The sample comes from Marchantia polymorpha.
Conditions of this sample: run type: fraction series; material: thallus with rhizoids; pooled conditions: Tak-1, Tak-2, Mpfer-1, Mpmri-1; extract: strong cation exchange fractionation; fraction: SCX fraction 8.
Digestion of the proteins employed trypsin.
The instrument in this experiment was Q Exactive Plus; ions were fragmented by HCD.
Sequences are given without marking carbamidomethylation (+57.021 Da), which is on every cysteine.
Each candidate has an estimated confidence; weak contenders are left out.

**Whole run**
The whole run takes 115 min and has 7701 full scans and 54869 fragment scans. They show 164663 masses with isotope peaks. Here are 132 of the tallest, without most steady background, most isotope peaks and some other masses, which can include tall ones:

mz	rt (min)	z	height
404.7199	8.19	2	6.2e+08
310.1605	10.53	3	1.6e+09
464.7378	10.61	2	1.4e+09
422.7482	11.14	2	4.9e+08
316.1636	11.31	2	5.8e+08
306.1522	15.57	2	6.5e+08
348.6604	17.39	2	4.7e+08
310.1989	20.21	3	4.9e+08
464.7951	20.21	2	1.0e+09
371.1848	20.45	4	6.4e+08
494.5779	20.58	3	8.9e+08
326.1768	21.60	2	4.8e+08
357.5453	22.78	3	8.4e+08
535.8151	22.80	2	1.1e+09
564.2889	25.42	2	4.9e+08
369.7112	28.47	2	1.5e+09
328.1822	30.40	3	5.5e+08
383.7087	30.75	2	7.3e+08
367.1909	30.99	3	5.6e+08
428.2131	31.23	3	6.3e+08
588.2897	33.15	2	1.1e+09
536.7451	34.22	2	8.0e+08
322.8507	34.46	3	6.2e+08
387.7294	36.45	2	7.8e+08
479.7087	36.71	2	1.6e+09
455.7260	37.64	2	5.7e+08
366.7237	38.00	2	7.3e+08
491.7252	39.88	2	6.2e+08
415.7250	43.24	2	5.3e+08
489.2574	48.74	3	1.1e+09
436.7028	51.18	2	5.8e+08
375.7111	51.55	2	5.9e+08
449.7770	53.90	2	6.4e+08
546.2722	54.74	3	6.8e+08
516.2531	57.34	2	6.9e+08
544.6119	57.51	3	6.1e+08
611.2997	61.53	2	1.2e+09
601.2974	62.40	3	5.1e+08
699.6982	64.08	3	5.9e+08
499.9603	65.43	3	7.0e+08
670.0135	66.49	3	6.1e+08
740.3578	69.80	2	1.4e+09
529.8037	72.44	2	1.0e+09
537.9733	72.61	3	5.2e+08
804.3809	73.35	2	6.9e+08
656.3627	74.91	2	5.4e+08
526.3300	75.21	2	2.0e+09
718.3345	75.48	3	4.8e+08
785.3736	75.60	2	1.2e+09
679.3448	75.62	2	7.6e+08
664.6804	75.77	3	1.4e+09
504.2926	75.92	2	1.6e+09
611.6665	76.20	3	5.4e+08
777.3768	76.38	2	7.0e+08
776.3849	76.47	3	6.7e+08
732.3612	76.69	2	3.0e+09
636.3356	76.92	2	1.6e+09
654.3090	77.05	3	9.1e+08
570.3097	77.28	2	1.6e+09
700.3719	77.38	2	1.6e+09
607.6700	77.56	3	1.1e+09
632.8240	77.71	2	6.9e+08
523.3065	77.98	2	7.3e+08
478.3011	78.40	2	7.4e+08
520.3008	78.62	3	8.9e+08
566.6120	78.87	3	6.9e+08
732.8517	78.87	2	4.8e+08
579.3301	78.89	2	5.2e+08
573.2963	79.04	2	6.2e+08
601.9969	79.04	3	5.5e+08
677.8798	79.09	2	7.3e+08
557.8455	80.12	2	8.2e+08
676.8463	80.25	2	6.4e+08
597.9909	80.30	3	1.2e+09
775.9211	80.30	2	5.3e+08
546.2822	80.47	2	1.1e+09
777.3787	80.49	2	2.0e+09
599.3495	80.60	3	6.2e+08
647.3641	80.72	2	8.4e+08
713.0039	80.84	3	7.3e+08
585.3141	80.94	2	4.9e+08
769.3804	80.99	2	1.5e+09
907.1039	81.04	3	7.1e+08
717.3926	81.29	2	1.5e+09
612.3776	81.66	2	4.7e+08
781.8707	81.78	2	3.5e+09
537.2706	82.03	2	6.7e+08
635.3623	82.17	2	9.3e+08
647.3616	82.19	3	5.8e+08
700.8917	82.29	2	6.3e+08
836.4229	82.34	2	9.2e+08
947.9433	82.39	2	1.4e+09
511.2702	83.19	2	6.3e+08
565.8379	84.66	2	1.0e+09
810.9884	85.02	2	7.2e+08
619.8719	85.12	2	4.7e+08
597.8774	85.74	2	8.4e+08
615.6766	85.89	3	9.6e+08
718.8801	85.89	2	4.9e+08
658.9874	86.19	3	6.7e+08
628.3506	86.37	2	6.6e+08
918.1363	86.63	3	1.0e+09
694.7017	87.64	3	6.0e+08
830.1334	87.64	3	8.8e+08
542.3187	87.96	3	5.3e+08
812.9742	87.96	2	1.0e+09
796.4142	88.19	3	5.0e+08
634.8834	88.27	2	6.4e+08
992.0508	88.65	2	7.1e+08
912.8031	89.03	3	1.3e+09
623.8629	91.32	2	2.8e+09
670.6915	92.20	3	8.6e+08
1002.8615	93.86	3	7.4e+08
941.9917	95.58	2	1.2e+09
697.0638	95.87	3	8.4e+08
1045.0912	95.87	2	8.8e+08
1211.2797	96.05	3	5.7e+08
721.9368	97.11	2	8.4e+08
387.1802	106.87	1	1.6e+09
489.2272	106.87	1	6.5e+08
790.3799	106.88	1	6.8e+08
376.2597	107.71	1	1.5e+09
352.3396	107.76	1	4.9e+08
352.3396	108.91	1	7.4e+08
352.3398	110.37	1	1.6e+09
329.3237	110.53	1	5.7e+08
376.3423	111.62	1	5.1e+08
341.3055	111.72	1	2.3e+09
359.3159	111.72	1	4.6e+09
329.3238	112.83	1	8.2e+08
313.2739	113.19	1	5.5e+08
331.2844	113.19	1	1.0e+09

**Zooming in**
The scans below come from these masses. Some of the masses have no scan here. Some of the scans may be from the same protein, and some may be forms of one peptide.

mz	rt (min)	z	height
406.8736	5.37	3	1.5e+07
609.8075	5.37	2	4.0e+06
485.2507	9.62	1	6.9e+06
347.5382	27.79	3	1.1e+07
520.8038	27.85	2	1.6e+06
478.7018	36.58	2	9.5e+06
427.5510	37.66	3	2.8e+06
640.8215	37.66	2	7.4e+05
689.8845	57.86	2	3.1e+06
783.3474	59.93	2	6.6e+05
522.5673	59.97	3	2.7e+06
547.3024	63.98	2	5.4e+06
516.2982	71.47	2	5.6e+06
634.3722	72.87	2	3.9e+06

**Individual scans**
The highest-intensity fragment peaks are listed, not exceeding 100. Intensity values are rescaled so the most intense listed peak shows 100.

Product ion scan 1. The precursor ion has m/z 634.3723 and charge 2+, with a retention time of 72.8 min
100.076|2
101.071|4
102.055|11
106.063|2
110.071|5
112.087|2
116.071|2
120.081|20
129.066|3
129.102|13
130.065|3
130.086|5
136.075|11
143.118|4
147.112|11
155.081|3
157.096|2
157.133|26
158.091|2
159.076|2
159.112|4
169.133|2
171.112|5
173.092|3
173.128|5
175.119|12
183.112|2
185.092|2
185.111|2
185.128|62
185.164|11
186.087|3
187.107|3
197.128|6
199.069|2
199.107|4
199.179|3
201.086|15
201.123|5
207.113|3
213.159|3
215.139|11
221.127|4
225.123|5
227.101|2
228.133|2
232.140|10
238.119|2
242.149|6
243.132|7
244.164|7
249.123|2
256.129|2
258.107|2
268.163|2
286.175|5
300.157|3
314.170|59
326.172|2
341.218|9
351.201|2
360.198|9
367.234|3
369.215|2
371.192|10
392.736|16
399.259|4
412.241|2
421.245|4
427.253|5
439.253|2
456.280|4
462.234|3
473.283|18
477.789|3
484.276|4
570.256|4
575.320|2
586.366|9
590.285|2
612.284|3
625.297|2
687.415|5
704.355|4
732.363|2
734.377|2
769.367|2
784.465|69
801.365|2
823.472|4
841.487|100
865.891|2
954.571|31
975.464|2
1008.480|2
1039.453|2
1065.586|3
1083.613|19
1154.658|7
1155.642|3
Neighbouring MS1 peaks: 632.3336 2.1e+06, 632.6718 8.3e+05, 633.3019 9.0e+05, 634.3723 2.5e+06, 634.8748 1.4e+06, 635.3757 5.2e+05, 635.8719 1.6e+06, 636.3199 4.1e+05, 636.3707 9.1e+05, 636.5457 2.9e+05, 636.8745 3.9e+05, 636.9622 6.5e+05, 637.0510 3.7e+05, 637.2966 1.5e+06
Interpretation: IAELGPTIIQGR
Match confidence: 0.99
Source protein: Metallo-beta-lactamase domain-containing protein (Mp_3g10830, A0AAF6AZH6)
Fragment assignments: 175.119: y(1), 232.140: y(2), 360.198: y(3), 473.283: y(4), 586.366: y(5), 687.415: y(6), 784.465: y(7), 392.736: y(7)^2+, 841.487: y(8), 421.245: y(8)^2+, 954.571: y(9), 477.789: y(9)^2+, 1083.613: y(10), 1154.658: y(11), 185.128: b(2), 314.170: b(3), 427.253: b(4), 484.276: b(5), 158.091: y(1)-NH3, 823.472: y(8)-H2O, 412.241: y(8)-H2O^2+, 157.133: a(2), 286.175: a(3), 399.259: a(4), 456.280: a(5), 143.118: LG-CO internal, 155.081: GP internal, 171.112: LG internal, 173.092: AE-CO internal, 186.087: QG internal, 197.128: TI-H2O internal, 199.107: PT internal, 201.086: AE internal, 215.139: TI internal, 225.123: EL-H2O internal, 238.119: GPT-H2O internal, 242.149: IQ internal, 243.132: EL internal, 256.129: GPT internal, 268.163: LGP internal, 300.157: ELG internal, 369.215: LGPT internal, 371.192: AELG internal, 101.071: Q immonium, 102.055: E immonium, 112.087: R-NH3 immonium

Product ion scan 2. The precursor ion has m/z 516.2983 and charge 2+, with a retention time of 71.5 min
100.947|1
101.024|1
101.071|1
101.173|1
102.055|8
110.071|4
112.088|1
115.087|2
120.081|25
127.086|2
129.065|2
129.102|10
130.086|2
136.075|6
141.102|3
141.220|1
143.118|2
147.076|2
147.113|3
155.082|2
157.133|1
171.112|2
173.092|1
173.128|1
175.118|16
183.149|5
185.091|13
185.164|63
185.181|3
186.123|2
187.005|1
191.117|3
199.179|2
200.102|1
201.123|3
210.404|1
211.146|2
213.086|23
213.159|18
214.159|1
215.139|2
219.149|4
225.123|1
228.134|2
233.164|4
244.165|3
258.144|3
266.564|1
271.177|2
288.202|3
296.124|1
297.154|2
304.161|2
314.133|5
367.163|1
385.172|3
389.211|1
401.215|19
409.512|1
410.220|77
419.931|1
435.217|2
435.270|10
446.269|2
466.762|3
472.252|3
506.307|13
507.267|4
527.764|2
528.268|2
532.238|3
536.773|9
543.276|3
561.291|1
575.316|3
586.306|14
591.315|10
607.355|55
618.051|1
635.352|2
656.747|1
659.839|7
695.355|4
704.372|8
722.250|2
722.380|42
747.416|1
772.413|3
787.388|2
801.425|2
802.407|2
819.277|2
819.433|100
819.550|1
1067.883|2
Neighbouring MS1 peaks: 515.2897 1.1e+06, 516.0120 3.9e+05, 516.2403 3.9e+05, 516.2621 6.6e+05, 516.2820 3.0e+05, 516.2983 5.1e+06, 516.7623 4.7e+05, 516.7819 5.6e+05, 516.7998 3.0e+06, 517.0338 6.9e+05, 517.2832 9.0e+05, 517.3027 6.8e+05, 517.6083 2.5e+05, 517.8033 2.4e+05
Interpretation: VLPDTAFIR
Match confidence: 0.99
Source protein: Metallo-beta-lactamase domain-containing protein (Mp_3g10830, A0AAF6AZH6)
Fragment assignments: 175.118: y(1), 288.202: y(2), 435.270: y(3), 506.307: y(4), 607.355: y(5), 722.380: y(6), 819.433: y(7), 410.220: y(7)^2+, 466.762: y(8)^2+, 213.159: b(2), 271.177: y(2)-NH3, 704.372: y(6)-H2O, 801.425: y(7)-H2O, 802.407: y(7)-NH3, 401.215: y(7)-H2O^2+, 185.164: a(2), 155.082: TA-H2O internal, 173.092: TA internal, 185.091: PD-CO internal, 213.086: PD internal, 296.124: PDT-H2O internal, 314.133: PDT internal, 385.172: PDTA internal, 532.238: PDTAF internal, 112.088: R-NH3 immonium, 120.081: F immonium
Apparently also in the isolation window: GKEDLEAFVERPDEASIR (4+), giving 186.123: b(2), 446.269: y(4), 543.276: b(5), 575.316: y(5), 787.388: y(7)

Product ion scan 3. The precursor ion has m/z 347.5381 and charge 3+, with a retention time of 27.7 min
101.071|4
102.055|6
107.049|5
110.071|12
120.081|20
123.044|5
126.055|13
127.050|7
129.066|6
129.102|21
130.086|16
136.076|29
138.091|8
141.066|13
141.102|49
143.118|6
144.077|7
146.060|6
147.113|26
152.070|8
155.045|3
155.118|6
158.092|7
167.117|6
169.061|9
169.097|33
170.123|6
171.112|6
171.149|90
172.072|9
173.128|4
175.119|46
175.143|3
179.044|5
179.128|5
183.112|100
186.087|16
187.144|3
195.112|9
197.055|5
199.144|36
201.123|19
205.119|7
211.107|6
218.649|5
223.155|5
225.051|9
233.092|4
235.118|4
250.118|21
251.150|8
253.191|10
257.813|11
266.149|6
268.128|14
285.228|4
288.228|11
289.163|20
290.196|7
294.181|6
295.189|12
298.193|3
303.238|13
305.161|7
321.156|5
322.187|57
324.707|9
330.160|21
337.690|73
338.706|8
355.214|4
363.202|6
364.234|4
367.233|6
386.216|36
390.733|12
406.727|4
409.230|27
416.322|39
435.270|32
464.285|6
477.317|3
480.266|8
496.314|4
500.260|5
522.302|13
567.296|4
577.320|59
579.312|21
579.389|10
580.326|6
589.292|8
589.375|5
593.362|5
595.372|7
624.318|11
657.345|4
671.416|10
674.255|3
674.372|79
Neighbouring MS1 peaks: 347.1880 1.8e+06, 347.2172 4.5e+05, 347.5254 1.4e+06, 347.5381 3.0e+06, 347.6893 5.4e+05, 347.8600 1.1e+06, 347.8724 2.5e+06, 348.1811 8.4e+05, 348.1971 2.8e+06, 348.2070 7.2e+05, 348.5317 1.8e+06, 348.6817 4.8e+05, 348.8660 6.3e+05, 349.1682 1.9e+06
Interpretation: VVAPPPAPHR
Match confidence: 0.99
Source protein: Metallo-beta-lactamase domain-containing protein (Mp_3g10830, A0AAF6AZH6)
Fragment assignments: 175.119: y(1), 409.230: y(3), 205.119: y(3)^2+, 480.266: y(4), 577.320: y(5), 289.163: y(5)^2+, 674.372: y(6), 337.690: y(6)^2+, 386.216: y(7)^2+, 257.813: y(7)^3+, 199.144: b(2), 367.233: b(4), 464.285: b(5), 158.092: y(1)-NH3, 657.345: y(6)-NH3, 171.149: a(2), 266.149: APP internal, 363.202: APPP internal, 500.260: PPAPH internal, 110.071: H immonium

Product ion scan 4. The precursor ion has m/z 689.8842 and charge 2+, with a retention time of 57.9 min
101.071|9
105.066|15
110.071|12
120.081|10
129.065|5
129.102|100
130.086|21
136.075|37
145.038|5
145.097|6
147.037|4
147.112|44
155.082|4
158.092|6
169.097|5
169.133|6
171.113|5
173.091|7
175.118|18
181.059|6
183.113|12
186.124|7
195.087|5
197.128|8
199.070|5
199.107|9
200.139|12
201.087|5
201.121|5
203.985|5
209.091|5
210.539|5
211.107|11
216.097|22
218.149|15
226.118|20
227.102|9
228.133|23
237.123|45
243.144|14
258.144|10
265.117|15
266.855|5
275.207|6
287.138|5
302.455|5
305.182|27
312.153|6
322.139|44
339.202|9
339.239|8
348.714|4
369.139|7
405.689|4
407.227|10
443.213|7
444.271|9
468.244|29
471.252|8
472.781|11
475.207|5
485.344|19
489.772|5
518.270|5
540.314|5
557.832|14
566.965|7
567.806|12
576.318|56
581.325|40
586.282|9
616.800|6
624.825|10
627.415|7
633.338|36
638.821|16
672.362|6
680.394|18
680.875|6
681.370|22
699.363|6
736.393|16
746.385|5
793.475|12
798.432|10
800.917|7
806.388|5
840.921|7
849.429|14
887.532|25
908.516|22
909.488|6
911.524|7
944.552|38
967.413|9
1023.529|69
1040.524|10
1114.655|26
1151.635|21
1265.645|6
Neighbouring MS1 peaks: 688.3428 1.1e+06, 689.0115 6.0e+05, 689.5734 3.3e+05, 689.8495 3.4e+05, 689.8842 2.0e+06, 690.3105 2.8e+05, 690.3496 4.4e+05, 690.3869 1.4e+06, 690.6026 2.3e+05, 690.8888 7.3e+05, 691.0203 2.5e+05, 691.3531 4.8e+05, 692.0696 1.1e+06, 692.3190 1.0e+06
Interpretation: LNKDDLVLYSAK
Match confidence: 0.99
Source protein: Metallo-beta-lactamase domain-containing protein (Mp_3g10830, A0AAF6AZH6)
Fragment assignments: 147.112: y(1), 218.149: y(2), 305.182: y(3), 468.244: y(4), 581.325: y(5), 680.394: y(6), 793.475: y(7), 908.516: y(8), 1023.529: y(9), 1151.635: y(10), 576.318: y(10)^2+, 633.338: y(11)^2+, 228.133: b(2), 471.252: b(4), 586.282: b(5), 699.363: b(6), 798.432: b(7), 911.524: b(8), 129.102: y(1)-H2O, 130.086: y(1)-NH3, 201.121: y(2)-NH3, 567.806: y(10)-NH3^2+, 624.825: y(11)-NH3^2+, 211.107: b(2)-NH3, 339.202: b(3)-NH3, 200.139: a(2), 680.875: precursor-H2O^2+, 681.370: precursor-NH3^2+, 243.144: NK internal, 322.139: YSA internal, 443.213: DDLV internal, 136.075: Y immonium

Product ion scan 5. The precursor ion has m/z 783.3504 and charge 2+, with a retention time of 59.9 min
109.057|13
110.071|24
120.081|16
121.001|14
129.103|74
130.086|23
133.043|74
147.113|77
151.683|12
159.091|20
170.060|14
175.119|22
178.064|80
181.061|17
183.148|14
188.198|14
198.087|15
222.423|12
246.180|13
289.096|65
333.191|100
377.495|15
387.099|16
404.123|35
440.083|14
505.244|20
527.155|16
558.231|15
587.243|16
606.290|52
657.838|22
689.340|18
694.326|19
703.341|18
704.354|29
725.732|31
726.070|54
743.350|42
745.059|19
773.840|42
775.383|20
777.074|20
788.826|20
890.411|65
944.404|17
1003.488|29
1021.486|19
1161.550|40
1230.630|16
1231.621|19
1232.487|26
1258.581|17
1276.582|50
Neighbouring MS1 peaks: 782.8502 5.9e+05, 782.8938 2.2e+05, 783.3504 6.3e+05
Interpretation: CQDGTIFHTGDWK at M+1
Match confidence: 0.99
Source protein: Metallo-beta-lactamase domain-containing protein (Mp_3g10830, A0AAF6AZH6)
Fragment assignments: 147.113: y(1), 333.191: y(2), 505.244: y(4), 606.290: y(5), 743.350: y(6), 890.411: y(7), 1003.488: y(8), 1161.550: y(10), 1276.582: y(11), 289.096: b(2), 404.123: b(3), 1232.487: b(11), 129.103: y(1)-H2O, 130.086: y(1)-NH3, 1258.581: y(11)-H2O, 694.326: y(12)-NH3^2+, 387.099: b(3)-NH3, 133.043: a(1), 773.840: precursor-H2O^2+, 110.071: H immonium, 120.081: F immonium, 159.091: W immonium

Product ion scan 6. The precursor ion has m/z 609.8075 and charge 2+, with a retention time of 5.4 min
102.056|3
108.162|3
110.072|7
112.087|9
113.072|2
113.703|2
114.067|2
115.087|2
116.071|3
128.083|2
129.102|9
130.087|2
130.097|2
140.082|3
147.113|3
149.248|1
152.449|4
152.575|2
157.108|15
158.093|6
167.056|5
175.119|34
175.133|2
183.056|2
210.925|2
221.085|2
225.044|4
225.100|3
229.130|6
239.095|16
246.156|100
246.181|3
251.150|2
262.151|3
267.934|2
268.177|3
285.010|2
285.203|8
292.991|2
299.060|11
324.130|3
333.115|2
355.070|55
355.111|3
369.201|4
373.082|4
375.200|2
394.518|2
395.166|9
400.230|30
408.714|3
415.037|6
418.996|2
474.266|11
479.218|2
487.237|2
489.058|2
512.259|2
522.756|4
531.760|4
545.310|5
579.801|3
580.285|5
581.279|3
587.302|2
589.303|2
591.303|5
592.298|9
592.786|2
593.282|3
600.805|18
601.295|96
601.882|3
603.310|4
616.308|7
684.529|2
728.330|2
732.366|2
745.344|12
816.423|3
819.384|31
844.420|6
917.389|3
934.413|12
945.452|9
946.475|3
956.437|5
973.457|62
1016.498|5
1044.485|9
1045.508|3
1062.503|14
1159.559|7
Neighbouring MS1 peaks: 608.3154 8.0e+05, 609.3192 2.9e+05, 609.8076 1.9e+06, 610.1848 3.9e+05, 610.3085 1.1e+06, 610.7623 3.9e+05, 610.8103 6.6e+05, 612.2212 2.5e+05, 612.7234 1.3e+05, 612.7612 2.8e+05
Interpretation: RKDSEEVEAR
Match confidence: 0.99
Source protein: Metallo-beta-lactamase domain-containing protein (Mp_3g10830, A0AAF6AZH6)
Fragment assignments: 175.119: y(1), 246.156: y(2), 375.200: y(3), 474.266: y(4), 603.310: y(5), 732.366: y(6), 819.384: y(7), 934.413: y(8), 1062.503: y(9), 531.760: y(9)^2+, 285.203: b(2), 400.230: b(3), 616.308: b(5), 745.344: b(6), 844.420: b(7), 973.457: b(8), 487.237: b(8)^2+, 1044.485: b(9), 522.756: b(9)^2+, 157.108: y(1)-H2O, 158.093: y(1)-NH3, 229.130: y(2)-NH3, 917.389: y(8)-NH3, 268.177: b(2)-NH3, 728.330: b(6)-NH3, 956.437: b(8)-NH3, 816.423: a(7), 1016.498: a(9), 600.805: precursor-H2O^2+, 601.295: precursor-NH3^2+, 102.056: E immonium, 112.087: R-NH3 immonium

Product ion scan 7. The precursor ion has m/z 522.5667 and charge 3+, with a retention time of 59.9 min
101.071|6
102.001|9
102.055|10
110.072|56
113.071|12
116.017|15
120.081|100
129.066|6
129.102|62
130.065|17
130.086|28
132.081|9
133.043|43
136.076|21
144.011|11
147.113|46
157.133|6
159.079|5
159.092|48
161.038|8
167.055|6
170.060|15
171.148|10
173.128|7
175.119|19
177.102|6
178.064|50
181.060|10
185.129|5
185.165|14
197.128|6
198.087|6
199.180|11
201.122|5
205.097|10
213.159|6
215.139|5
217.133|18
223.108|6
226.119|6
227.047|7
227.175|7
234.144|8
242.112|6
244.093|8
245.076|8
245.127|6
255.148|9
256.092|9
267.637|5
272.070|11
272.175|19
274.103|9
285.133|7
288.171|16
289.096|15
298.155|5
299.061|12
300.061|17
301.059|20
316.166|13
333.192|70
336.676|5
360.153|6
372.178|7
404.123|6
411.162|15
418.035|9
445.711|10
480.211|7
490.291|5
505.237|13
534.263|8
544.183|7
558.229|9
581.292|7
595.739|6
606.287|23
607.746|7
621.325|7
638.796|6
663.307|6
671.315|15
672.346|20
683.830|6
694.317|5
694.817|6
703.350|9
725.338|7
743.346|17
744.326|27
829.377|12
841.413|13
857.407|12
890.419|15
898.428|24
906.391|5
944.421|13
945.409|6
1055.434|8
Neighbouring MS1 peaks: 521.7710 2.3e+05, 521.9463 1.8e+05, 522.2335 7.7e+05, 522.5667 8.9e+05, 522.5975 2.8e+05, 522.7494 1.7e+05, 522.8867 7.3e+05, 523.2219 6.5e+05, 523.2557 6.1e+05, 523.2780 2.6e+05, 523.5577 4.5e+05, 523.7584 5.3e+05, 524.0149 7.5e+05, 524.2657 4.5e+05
Interpretation: CQDGTIFHTGDWK at M+1
Match confidence: 0.99
Source protein: Metallo-beta-lactamase domain-containing protein (Mp_3g10830, A0AAF6AZH6)
Fragment assignments: 147.113: y(1), 333.192: y(2), 505.237: y(4), 606.287: y(5), 743.346: y(6), 372.178: y(6)^2+, 890.419: y(7), 445.711: y(7)^2+, 581.292: y(10)^2+, 638.796: y(11)^2+, 289.096: b(2), 404.123: b(3), 129.102: y(1)-H2O, 130.086: y(1)-NH3, 316.166: y(2)-NH3, 725.338: y(6)-H2O, 694.317: y(12)-NH3^2+, 272.070: b(2)-NH3, 544.183: b(5)-H2O, 607.746: b(11)-H2O^2+, 133.043: a(1), 256.092: DGT-H2O internal, 274.103: DGT internal, 411.162: HTGD internal, 101.071: Q immonium, 110.072: H immonium, 120.081: F immonium, 159.092: W immonium, 694.817: y(12)-NH3^2+ 13C

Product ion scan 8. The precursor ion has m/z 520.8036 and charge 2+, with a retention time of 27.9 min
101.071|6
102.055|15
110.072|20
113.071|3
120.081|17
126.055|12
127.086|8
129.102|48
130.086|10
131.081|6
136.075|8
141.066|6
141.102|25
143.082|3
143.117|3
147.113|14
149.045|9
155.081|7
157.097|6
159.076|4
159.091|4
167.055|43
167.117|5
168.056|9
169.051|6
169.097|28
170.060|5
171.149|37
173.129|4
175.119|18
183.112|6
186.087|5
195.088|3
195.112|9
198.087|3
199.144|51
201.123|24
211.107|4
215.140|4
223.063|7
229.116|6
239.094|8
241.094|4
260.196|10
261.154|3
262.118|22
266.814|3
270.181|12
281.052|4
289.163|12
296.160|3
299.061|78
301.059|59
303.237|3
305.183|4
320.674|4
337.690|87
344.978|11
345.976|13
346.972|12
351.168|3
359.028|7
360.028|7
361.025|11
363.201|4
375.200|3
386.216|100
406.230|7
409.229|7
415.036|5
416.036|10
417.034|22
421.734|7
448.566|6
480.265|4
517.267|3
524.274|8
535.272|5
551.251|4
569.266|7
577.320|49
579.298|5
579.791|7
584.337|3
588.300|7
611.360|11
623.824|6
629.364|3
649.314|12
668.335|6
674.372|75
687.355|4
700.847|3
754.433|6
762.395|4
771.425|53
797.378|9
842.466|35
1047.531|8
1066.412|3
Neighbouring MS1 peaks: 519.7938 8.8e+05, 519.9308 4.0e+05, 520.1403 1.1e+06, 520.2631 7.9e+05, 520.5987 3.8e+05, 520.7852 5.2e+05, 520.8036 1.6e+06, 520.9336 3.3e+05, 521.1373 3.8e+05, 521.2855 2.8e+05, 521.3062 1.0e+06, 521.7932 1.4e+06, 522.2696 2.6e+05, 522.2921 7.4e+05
Same neutral mass as scan 3, in a different charge state and at about the same time. The peaks in common include that scan's y(1), y(3), y(4), y(5), y(5)^2+, y(6), y(6)^2+ and y(7)^2+.
Interpretation: VVAPPPAPHR
Match confidence: 0.99
Source protein: Metallo-beta-lactamase domain-containing protein (Mp_3g10830, A0AAF6AZH6)
Fragment assignments: 175.119: y(1), 409.229: y(3), 480.265: y(4), 577.320: y(5), 289.163: y(5)^2+, 674.372: y(6), 337.690: y(6)^2+, 771.425: y(7), 386.216: y(7)^2+, 842.466: y(8), 421.734: y(8)^2+, 199.144: b(2), 270.181: b(3), 171.149: a(2), 141.102: AP-CO internal, 167.117: PP-CO internal, 169.097: AP internal, 195.112: PP internal, 363.201: APPP internal, 110.072: H immonium

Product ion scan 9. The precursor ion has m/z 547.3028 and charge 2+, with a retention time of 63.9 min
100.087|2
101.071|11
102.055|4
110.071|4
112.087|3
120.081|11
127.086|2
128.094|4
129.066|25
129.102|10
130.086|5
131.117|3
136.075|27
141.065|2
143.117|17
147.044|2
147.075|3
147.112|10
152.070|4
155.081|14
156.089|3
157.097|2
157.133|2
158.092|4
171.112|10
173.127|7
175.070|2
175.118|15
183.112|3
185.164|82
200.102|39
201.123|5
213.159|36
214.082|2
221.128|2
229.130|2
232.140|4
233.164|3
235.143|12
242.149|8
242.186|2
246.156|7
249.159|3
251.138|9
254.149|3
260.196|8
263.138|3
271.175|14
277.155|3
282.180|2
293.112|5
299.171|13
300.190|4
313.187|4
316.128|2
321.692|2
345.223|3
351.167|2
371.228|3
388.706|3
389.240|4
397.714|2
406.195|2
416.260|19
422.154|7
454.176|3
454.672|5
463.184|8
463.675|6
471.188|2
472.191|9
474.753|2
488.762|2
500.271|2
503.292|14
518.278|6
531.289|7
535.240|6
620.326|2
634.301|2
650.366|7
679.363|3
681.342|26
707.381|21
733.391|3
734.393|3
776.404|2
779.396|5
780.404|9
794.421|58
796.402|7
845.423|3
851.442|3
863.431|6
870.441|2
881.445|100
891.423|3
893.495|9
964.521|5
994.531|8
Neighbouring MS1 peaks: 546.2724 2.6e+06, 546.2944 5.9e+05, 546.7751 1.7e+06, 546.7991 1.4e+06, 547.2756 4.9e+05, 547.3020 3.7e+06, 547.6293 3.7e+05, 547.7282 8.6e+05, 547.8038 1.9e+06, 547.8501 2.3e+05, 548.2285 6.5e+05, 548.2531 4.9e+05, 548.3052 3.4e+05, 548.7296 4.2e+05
Interpretation: VLSSGFSALGR
Match confidence: 0.99
Source protein: Metallo-beta-lactamase domain-containing protein (Mp_3g10830, A0AAF6AZH6)
Fragment assignments: 175.118: y(1), 232.140: y(2), 345.223: y(3), 416.260: y(4), 503.292: y(5), 650.366: y(6), 707.381: y(7), 794.421: y(8), 397.714: y(8)^2+, 881.445: y(9), 994.531: y(10), 213.159: b(2), 300.190: b(3), 158.092: y(1)-NH3, 776.404: y(8)-H2O, 388.706: y(8)-H2O^2+, 863.431: y(9)-H2O, 488.762: y(10)-H2O^2+, 282.180: b(3)-H2O, 185.164: a(2), 143.117: LG-CO internal, 147.075: SS-CO internal, 171.112: LG internal, 173.127: LS-CO internal, 175.070: SS internal, 183.112: LS-H2O internal, 201.123: LS internal, 242.149: ALG internal, 112.087: R-NH3 immonium, 120.081: F immonium

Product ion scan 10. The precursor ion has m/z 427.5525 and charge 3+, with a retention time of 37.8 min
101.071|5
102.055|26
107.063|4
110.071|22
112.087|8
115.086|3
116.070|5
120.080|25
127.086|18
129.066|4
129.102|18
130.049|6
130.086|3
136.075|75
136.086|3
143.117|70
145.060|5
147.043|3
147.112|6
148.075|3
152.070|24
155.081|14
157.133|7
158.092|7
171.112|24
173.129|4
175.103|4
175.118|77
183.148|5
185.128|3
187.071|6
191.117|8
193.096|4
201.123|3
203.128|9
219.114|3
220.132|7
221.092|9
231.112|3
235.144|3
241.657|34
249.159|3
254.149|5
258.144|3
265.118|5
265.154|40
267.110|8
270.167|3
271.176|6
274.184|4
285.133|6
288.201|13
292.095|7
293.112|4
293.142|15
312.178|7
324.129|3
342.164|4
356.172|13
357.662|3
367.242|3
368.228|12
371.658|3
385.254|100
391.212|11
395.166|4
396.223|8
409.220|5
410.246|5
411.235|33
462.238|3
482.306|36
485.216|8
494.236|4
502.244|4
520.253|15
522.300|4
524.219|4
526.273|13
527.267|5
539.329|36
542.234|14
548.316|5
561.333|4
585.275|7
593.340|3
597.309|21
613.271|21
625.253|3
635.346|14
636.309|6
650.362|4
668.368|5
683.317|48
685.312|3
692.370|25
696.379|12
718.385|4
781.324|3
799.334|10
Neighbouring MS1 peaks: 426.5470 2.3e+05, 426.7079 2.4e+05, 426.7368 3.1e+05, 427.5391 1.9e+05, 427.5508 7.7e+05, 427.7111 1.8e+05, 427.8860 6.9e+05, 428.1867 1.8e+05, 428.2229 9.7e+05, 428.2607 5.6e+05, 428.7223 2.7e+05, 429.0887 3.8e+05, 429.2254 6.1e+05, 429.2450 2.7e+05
Interpretation: AFHEGAEGPPLR
Match confidence: 0.99
Source protein: Metallo-beta-lactamase domain-containing protein (Mp_3g10830, A0AAF6AZH6)
Fragment assignments: 175.118: y(1), 288.201: y(2), 385.254: y(3), 482.306: y(4), 241.657: y(4)^2+, 539.329: y(5), 270.167: y(5)^2+, 668.368: y(6), 219.114: b(2), 356.172: b(3), 485.216: b(4), 542.234: b(5), 613.271: b(6), 371.658: b(7)^2+, 799.334: b(8), 158.092: y(1)-NH3, 271.176: y(2)-NH3, 367.242: y(3)-H2O, 368.228: y(3)-NH3, 522.300: y(5)-NH3, 650.362: y(6)-H2O, 524.219: b(5)-H2O, 781.324: b(8)-H2O, 191.117: a(2), 585.275: a(6), 324.129: HEG internal, 395.166: HEGA internal, 102.055: E immonium, 110.071: H immonium, 112.087: R-NH3 immonium, 120.080: F immonium

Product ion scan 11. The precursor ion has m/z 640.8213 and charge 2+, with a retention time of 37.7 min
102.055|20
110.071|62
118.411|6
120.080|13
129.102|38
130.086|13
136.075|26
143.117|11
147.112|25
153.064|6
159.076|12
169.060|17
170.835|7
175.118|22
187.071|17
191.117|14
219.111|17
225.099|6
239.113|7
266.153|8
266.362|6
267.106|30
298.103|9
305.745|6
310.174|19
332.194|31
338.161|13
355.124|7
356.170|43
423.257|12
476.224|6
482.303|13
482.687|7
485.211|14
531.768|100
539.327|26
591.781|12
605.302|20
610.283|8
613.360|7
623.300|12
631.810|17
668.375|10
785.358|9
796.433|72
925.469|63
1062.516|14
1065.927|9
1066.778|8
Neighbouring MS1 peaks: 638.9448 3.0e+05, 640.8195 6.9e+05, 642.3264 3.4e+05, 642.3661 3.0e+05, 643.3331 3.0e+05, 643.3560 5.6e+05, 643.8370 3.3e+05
The same neutral mass as scan 10, in a different charge state and at about the same time. Recurring here: that scan's b(2), b(3), b(4), y(1), y(4), y(5) and y(6).
Interpretation: AFHEGAEGPPLR
Match confidence: 0.99
Source protein: Metallo-beta-lactamase domain-containing protein (Mp_3g10830, A0AAF6AZH6)
Fragment assignments: 175.118: y(1), 482.303: y(4), 539.327: y(5), 668.375: y(6), 796.433: y(8), 925.469: y(9), 531.768: y(10)^2+, 605.302: y(11)^2+, 219.111: b(2), 356.170: b(3), 485.211: b(4), 338.161: b(3)-H2O, 191.117: a(2), 631.810: precursor-H2O^2+, 159.076: EG-CO internal, 169.060: EG-H2O internal, 187.071: EG internal, 239.113: HE-CO internal, 267.106: HE internal, 102.055: E immonium, 110.071: H immonium, 120.080: F immonium

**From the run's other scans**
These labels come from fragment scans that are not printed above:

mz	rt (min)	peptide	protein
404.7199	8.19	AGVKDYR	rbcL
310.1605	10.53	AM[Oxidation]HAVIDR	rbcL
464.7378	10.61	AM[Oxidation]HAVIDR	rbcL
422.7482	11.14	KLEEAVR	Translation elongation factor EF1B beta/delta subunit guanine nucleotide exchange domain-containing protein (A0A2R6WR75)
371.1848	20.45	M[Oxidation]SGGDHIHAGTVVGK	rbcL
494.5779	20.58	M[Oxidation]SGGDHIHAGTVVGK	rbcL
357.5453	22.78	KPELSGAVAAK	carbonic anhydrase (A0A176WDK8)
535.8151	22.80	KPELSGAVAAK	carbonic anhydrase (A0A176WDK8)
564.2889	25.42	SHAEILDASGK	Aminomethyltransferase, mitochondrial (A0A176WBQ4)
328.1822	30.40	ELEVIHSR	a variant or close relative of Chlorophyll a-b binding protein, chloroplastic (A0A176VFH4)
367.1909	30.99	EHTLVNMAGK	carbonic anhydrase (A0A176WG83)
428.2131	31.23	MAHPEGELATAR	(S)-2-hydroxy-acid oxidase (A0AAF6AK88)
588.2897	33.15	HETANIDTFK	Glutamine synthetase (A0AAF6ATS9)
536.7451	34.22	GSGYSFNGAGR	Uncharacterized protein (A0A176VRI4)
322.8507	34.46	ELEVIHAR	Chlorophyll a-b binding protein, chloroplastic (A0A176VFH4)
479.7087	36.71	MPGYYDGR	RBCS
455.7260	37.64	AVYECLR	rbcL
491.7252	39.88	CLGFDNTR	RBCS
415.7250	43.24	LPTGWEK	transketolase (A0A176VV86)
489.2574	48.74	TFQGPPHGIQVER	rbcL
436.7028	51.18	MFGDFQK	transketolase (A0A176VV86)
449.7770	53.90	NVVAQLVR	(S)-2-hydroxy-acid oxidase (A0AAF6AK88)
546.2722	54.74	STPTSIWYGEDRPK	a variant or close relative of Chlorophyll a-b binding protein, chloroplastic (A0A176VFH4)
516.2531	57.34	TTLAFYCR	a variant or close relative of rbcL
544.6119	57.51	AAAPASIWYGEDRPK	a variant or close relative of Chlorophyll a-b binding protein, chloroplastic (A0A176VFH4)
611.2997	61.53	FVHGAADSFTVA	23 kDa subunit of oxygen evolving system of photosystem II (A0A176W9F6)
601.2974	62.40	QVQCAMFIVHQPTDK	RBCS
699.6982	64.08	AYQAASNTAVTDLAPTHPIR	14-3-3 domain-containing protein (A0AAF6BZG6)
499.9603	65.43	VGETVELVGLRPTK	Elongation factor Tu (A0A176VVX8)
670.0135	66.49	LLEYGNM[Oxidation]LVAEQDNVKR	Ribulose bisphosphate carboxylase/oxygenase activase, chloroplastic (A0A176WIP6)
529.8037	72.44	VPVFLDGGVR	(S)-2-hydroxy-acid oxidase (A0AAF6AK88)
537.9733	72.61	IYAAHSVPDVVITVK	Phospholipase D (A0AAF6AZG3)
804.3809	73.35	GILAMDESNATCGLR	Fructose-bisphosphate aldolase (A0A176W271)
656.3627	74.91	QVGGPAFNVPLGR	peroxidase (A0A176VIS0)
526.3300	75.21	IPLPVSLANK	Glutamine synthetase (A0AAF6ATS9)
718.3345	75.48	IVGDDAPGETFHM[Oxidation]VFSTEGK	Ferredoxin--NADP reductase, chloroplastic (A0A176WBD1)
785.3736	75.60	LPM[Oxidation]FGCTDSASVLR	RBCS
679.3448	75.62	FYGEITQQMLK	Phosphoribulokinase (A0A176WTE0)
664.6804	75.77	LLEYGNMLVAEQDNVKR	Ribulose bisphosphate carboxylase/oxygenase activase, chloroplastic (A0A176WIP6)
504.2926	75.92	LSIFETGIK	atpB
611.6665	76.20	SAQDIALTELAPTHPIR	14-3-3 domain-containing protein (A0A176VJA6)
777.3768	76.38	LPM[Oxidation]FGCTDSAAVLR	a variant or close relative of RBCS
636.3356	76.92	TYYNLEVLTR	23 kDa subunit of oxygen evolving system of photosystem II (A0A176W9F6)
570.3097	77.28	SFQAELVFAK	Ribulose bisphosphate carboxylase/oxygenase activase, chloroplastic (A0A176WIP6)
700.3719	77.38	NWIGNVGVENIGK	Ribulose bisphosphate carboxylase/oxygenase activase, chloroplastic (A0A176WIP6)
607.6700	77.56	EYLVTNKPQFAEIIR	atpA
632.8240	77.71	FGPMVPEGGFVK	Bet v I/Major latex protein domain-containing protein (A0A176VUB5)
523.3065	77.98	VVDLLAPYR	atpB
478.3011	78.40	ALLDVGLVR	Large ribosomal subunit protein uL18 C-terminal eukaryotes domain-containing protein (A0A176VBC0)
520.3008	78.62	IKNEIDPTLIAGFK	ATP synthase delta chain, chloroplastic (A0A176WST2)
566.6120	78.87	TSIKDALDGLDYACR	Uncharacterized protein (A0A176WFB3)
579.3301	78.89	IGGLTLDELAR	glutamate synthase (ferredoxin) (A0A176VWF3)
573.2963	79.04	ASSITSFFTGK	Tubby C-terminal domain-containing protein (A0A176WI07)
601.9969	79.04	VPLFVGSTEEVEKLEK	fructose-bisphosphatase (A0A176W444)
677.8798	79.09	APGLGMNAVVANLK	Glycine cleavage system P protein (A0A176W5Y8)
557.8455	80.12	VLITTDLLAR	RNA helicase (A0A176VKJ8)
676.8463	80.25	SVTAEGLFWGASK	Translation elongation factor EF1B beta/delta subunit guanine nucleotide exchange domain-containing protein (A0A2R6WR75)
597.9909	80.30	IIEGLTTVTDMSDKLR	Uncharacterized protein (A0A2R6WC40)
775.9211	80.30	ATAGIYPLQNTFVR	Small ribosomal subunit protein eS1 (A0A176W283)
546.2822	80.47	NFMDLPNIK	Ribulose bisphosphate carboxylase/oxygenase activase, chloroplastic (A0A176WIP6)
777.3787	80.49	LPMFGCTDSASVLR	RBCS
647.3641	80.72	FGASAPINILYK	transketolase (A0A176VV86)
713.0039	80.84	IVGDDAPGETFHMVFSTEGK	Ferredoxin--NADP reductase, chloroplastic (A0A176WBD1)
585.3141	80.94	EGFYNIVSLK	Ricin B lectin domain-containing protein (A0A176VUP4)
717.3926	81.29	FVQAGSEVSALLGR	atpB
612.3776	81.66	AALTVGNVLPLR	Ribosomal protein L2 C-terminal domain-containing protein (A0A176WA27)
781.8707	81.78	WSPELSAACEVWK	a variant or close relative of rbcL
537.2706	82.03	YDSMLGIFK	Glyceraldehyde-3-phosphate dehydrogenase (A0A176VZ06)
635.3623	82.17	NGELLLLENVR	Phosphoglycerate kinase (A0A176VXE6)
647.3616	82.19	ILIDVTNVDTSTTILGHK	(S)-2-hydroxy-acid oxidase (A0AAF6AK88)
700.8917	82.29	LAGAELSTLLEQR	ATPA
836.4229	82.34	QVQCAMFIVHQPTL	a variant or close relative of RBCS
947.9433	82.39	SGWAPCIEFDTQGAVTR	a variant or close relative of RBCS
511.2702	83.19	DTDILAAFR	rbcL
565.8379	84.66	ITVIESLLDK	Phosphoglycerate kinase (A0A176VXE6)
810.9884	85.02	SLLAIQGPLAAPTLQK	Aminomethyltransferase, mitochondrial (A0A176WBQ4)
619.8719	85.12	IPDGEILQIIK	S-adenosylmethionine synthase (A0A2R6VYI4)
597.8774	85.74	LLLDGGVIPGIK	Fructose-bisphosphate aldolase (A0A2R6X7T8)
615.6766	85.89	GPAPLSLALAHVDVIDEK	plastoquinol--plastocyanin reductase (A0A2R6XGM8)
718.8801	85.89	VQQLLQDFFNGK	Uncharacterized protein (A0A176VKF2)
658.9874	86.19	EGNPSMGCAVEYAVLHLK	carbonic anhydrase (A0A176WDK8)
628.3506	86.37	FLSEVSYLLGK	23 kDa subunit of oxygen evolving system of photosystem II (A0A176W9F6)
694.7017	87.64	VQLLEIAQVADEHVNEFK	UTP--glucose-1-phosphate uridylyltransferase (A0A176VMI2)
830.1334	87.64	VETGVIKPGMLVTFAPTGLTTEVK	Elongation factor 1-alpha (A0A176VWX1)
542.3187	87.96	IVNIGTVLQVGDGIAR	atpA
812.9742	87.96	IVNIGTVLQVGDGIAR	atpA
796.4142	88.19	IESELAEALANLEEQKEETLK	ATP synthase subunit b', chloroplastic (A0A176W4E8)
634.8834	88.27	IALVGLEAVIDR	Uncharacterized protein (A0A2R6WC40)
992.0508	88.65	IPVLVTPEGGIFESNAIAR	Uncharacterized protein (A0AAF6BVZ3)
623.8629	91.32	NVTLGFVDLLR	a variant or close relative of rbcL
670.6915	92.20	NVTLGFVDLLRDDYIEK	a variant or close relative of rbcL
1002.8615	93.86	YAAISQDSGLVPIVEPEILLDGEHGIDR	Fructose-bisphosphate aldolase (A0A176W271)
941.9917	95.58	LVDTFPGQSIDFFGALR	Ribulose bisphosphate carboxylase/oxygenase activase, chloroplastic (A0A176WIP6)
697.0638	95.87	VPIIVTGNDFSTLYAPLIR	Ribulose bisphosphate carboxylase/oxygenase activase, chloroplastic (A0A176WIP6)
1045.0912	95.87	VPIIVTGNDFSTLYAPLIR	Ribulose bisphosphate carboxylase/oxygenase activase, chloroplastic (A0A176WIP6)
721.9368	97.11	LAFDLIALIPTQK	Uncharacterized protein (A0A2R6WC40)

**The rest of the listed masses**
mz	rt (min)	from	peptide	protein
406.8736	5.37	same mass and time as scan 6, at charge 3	RKDSEEVEAR	Metallo-beta-lactamase domain-containing protein (A0AAF6AZH6)
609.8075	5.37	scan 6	RKDSEEVEAR	Metallo-beta-lactamase domain-containing protein (A0AAF6AZH6)
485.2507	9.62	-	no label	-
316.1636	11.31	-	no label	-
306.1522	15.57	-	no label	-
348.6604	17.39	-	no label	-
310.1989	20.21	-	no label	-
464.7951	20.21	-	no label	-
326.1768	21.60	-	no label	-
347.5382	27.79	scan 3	VVAPPPAPHR	Metallo-beta-lactamase domain-containing protein (A0AAF6AZH6)
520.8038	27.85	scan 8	VVAPPPAPHR	Metallo-beta-lactamase domain-containing protein (A0AAF6AZH6)
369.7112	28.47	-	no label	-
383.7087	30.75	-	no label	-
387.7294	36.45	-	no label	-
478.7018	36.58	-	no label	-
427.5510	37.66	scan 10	AFHEGAEGPPLR	Metallo-beta-lactamase domain-containing protein (A0AAF6AZH6)
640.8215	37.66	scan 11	AFHEGAEGPPLR	Metallo-beta-lactamase domain-containing protein (A0AAF6AZH6)
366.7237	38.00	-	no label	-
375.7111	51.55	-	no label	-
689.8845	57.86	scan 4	LNKDDLVLYSAK	Metallo-beta-lactamase domain-containing protein (A0AAF6AZH6)
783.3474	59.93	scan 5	CQDGTIFHTGDWK at M+1	Metallo-beta-lactamase domain-containing protein (A0AAF6AZH6)
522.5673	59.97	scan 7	CQDGTIFHTGDWK at M+1	Metallo-beta-lactamase domain-containing protein (A0AAF6AZH6)
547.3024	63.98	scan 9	VLSSGFSALGR	Metallo-beta-lactamase domain-containing protein (A0AAF6AZH6)
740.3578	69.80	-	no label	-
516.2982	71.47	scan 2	VLPDTAFIR	Metallo-beta-lactamase domain-containing protein (A0AAF6AZH6)
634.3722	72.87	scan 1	IAELGPTIIQGR	Metallo-beta-lactamase domain-containing protein (A0AAF6AZH6)
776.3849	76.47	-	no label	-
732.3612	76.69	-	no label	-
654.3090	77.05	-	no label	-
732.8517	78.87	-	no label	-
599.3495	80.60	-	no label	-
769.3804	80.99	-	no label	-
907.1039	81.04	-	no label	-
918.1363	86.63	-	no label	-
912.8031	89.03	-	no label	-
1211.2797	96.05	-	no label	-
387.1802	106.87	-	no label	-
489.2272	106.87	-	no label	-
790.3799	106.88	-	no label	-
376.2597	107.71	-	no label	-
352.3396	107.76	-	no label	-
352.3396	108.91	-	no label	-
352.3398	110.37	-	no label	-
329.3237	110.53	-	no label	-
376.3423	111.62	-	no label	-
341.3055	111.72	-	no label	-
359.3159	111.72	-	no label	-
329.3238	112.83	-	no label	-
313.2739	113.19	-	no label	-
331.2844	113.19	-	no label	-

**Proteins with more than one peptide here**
- Scans 1, 2, 3, 4, 5, 6, 7, 8, 9, 10 and 11: 8 peptides of Metallo-beta-lactamase domain-containing protein (Mp_3g10830, A0AAF6AZH6). These scans cover residues 92-103, 146-154, 249-261, 417-428, 444-455, 526-536, 686-695 and 713-722 of its 895 residues.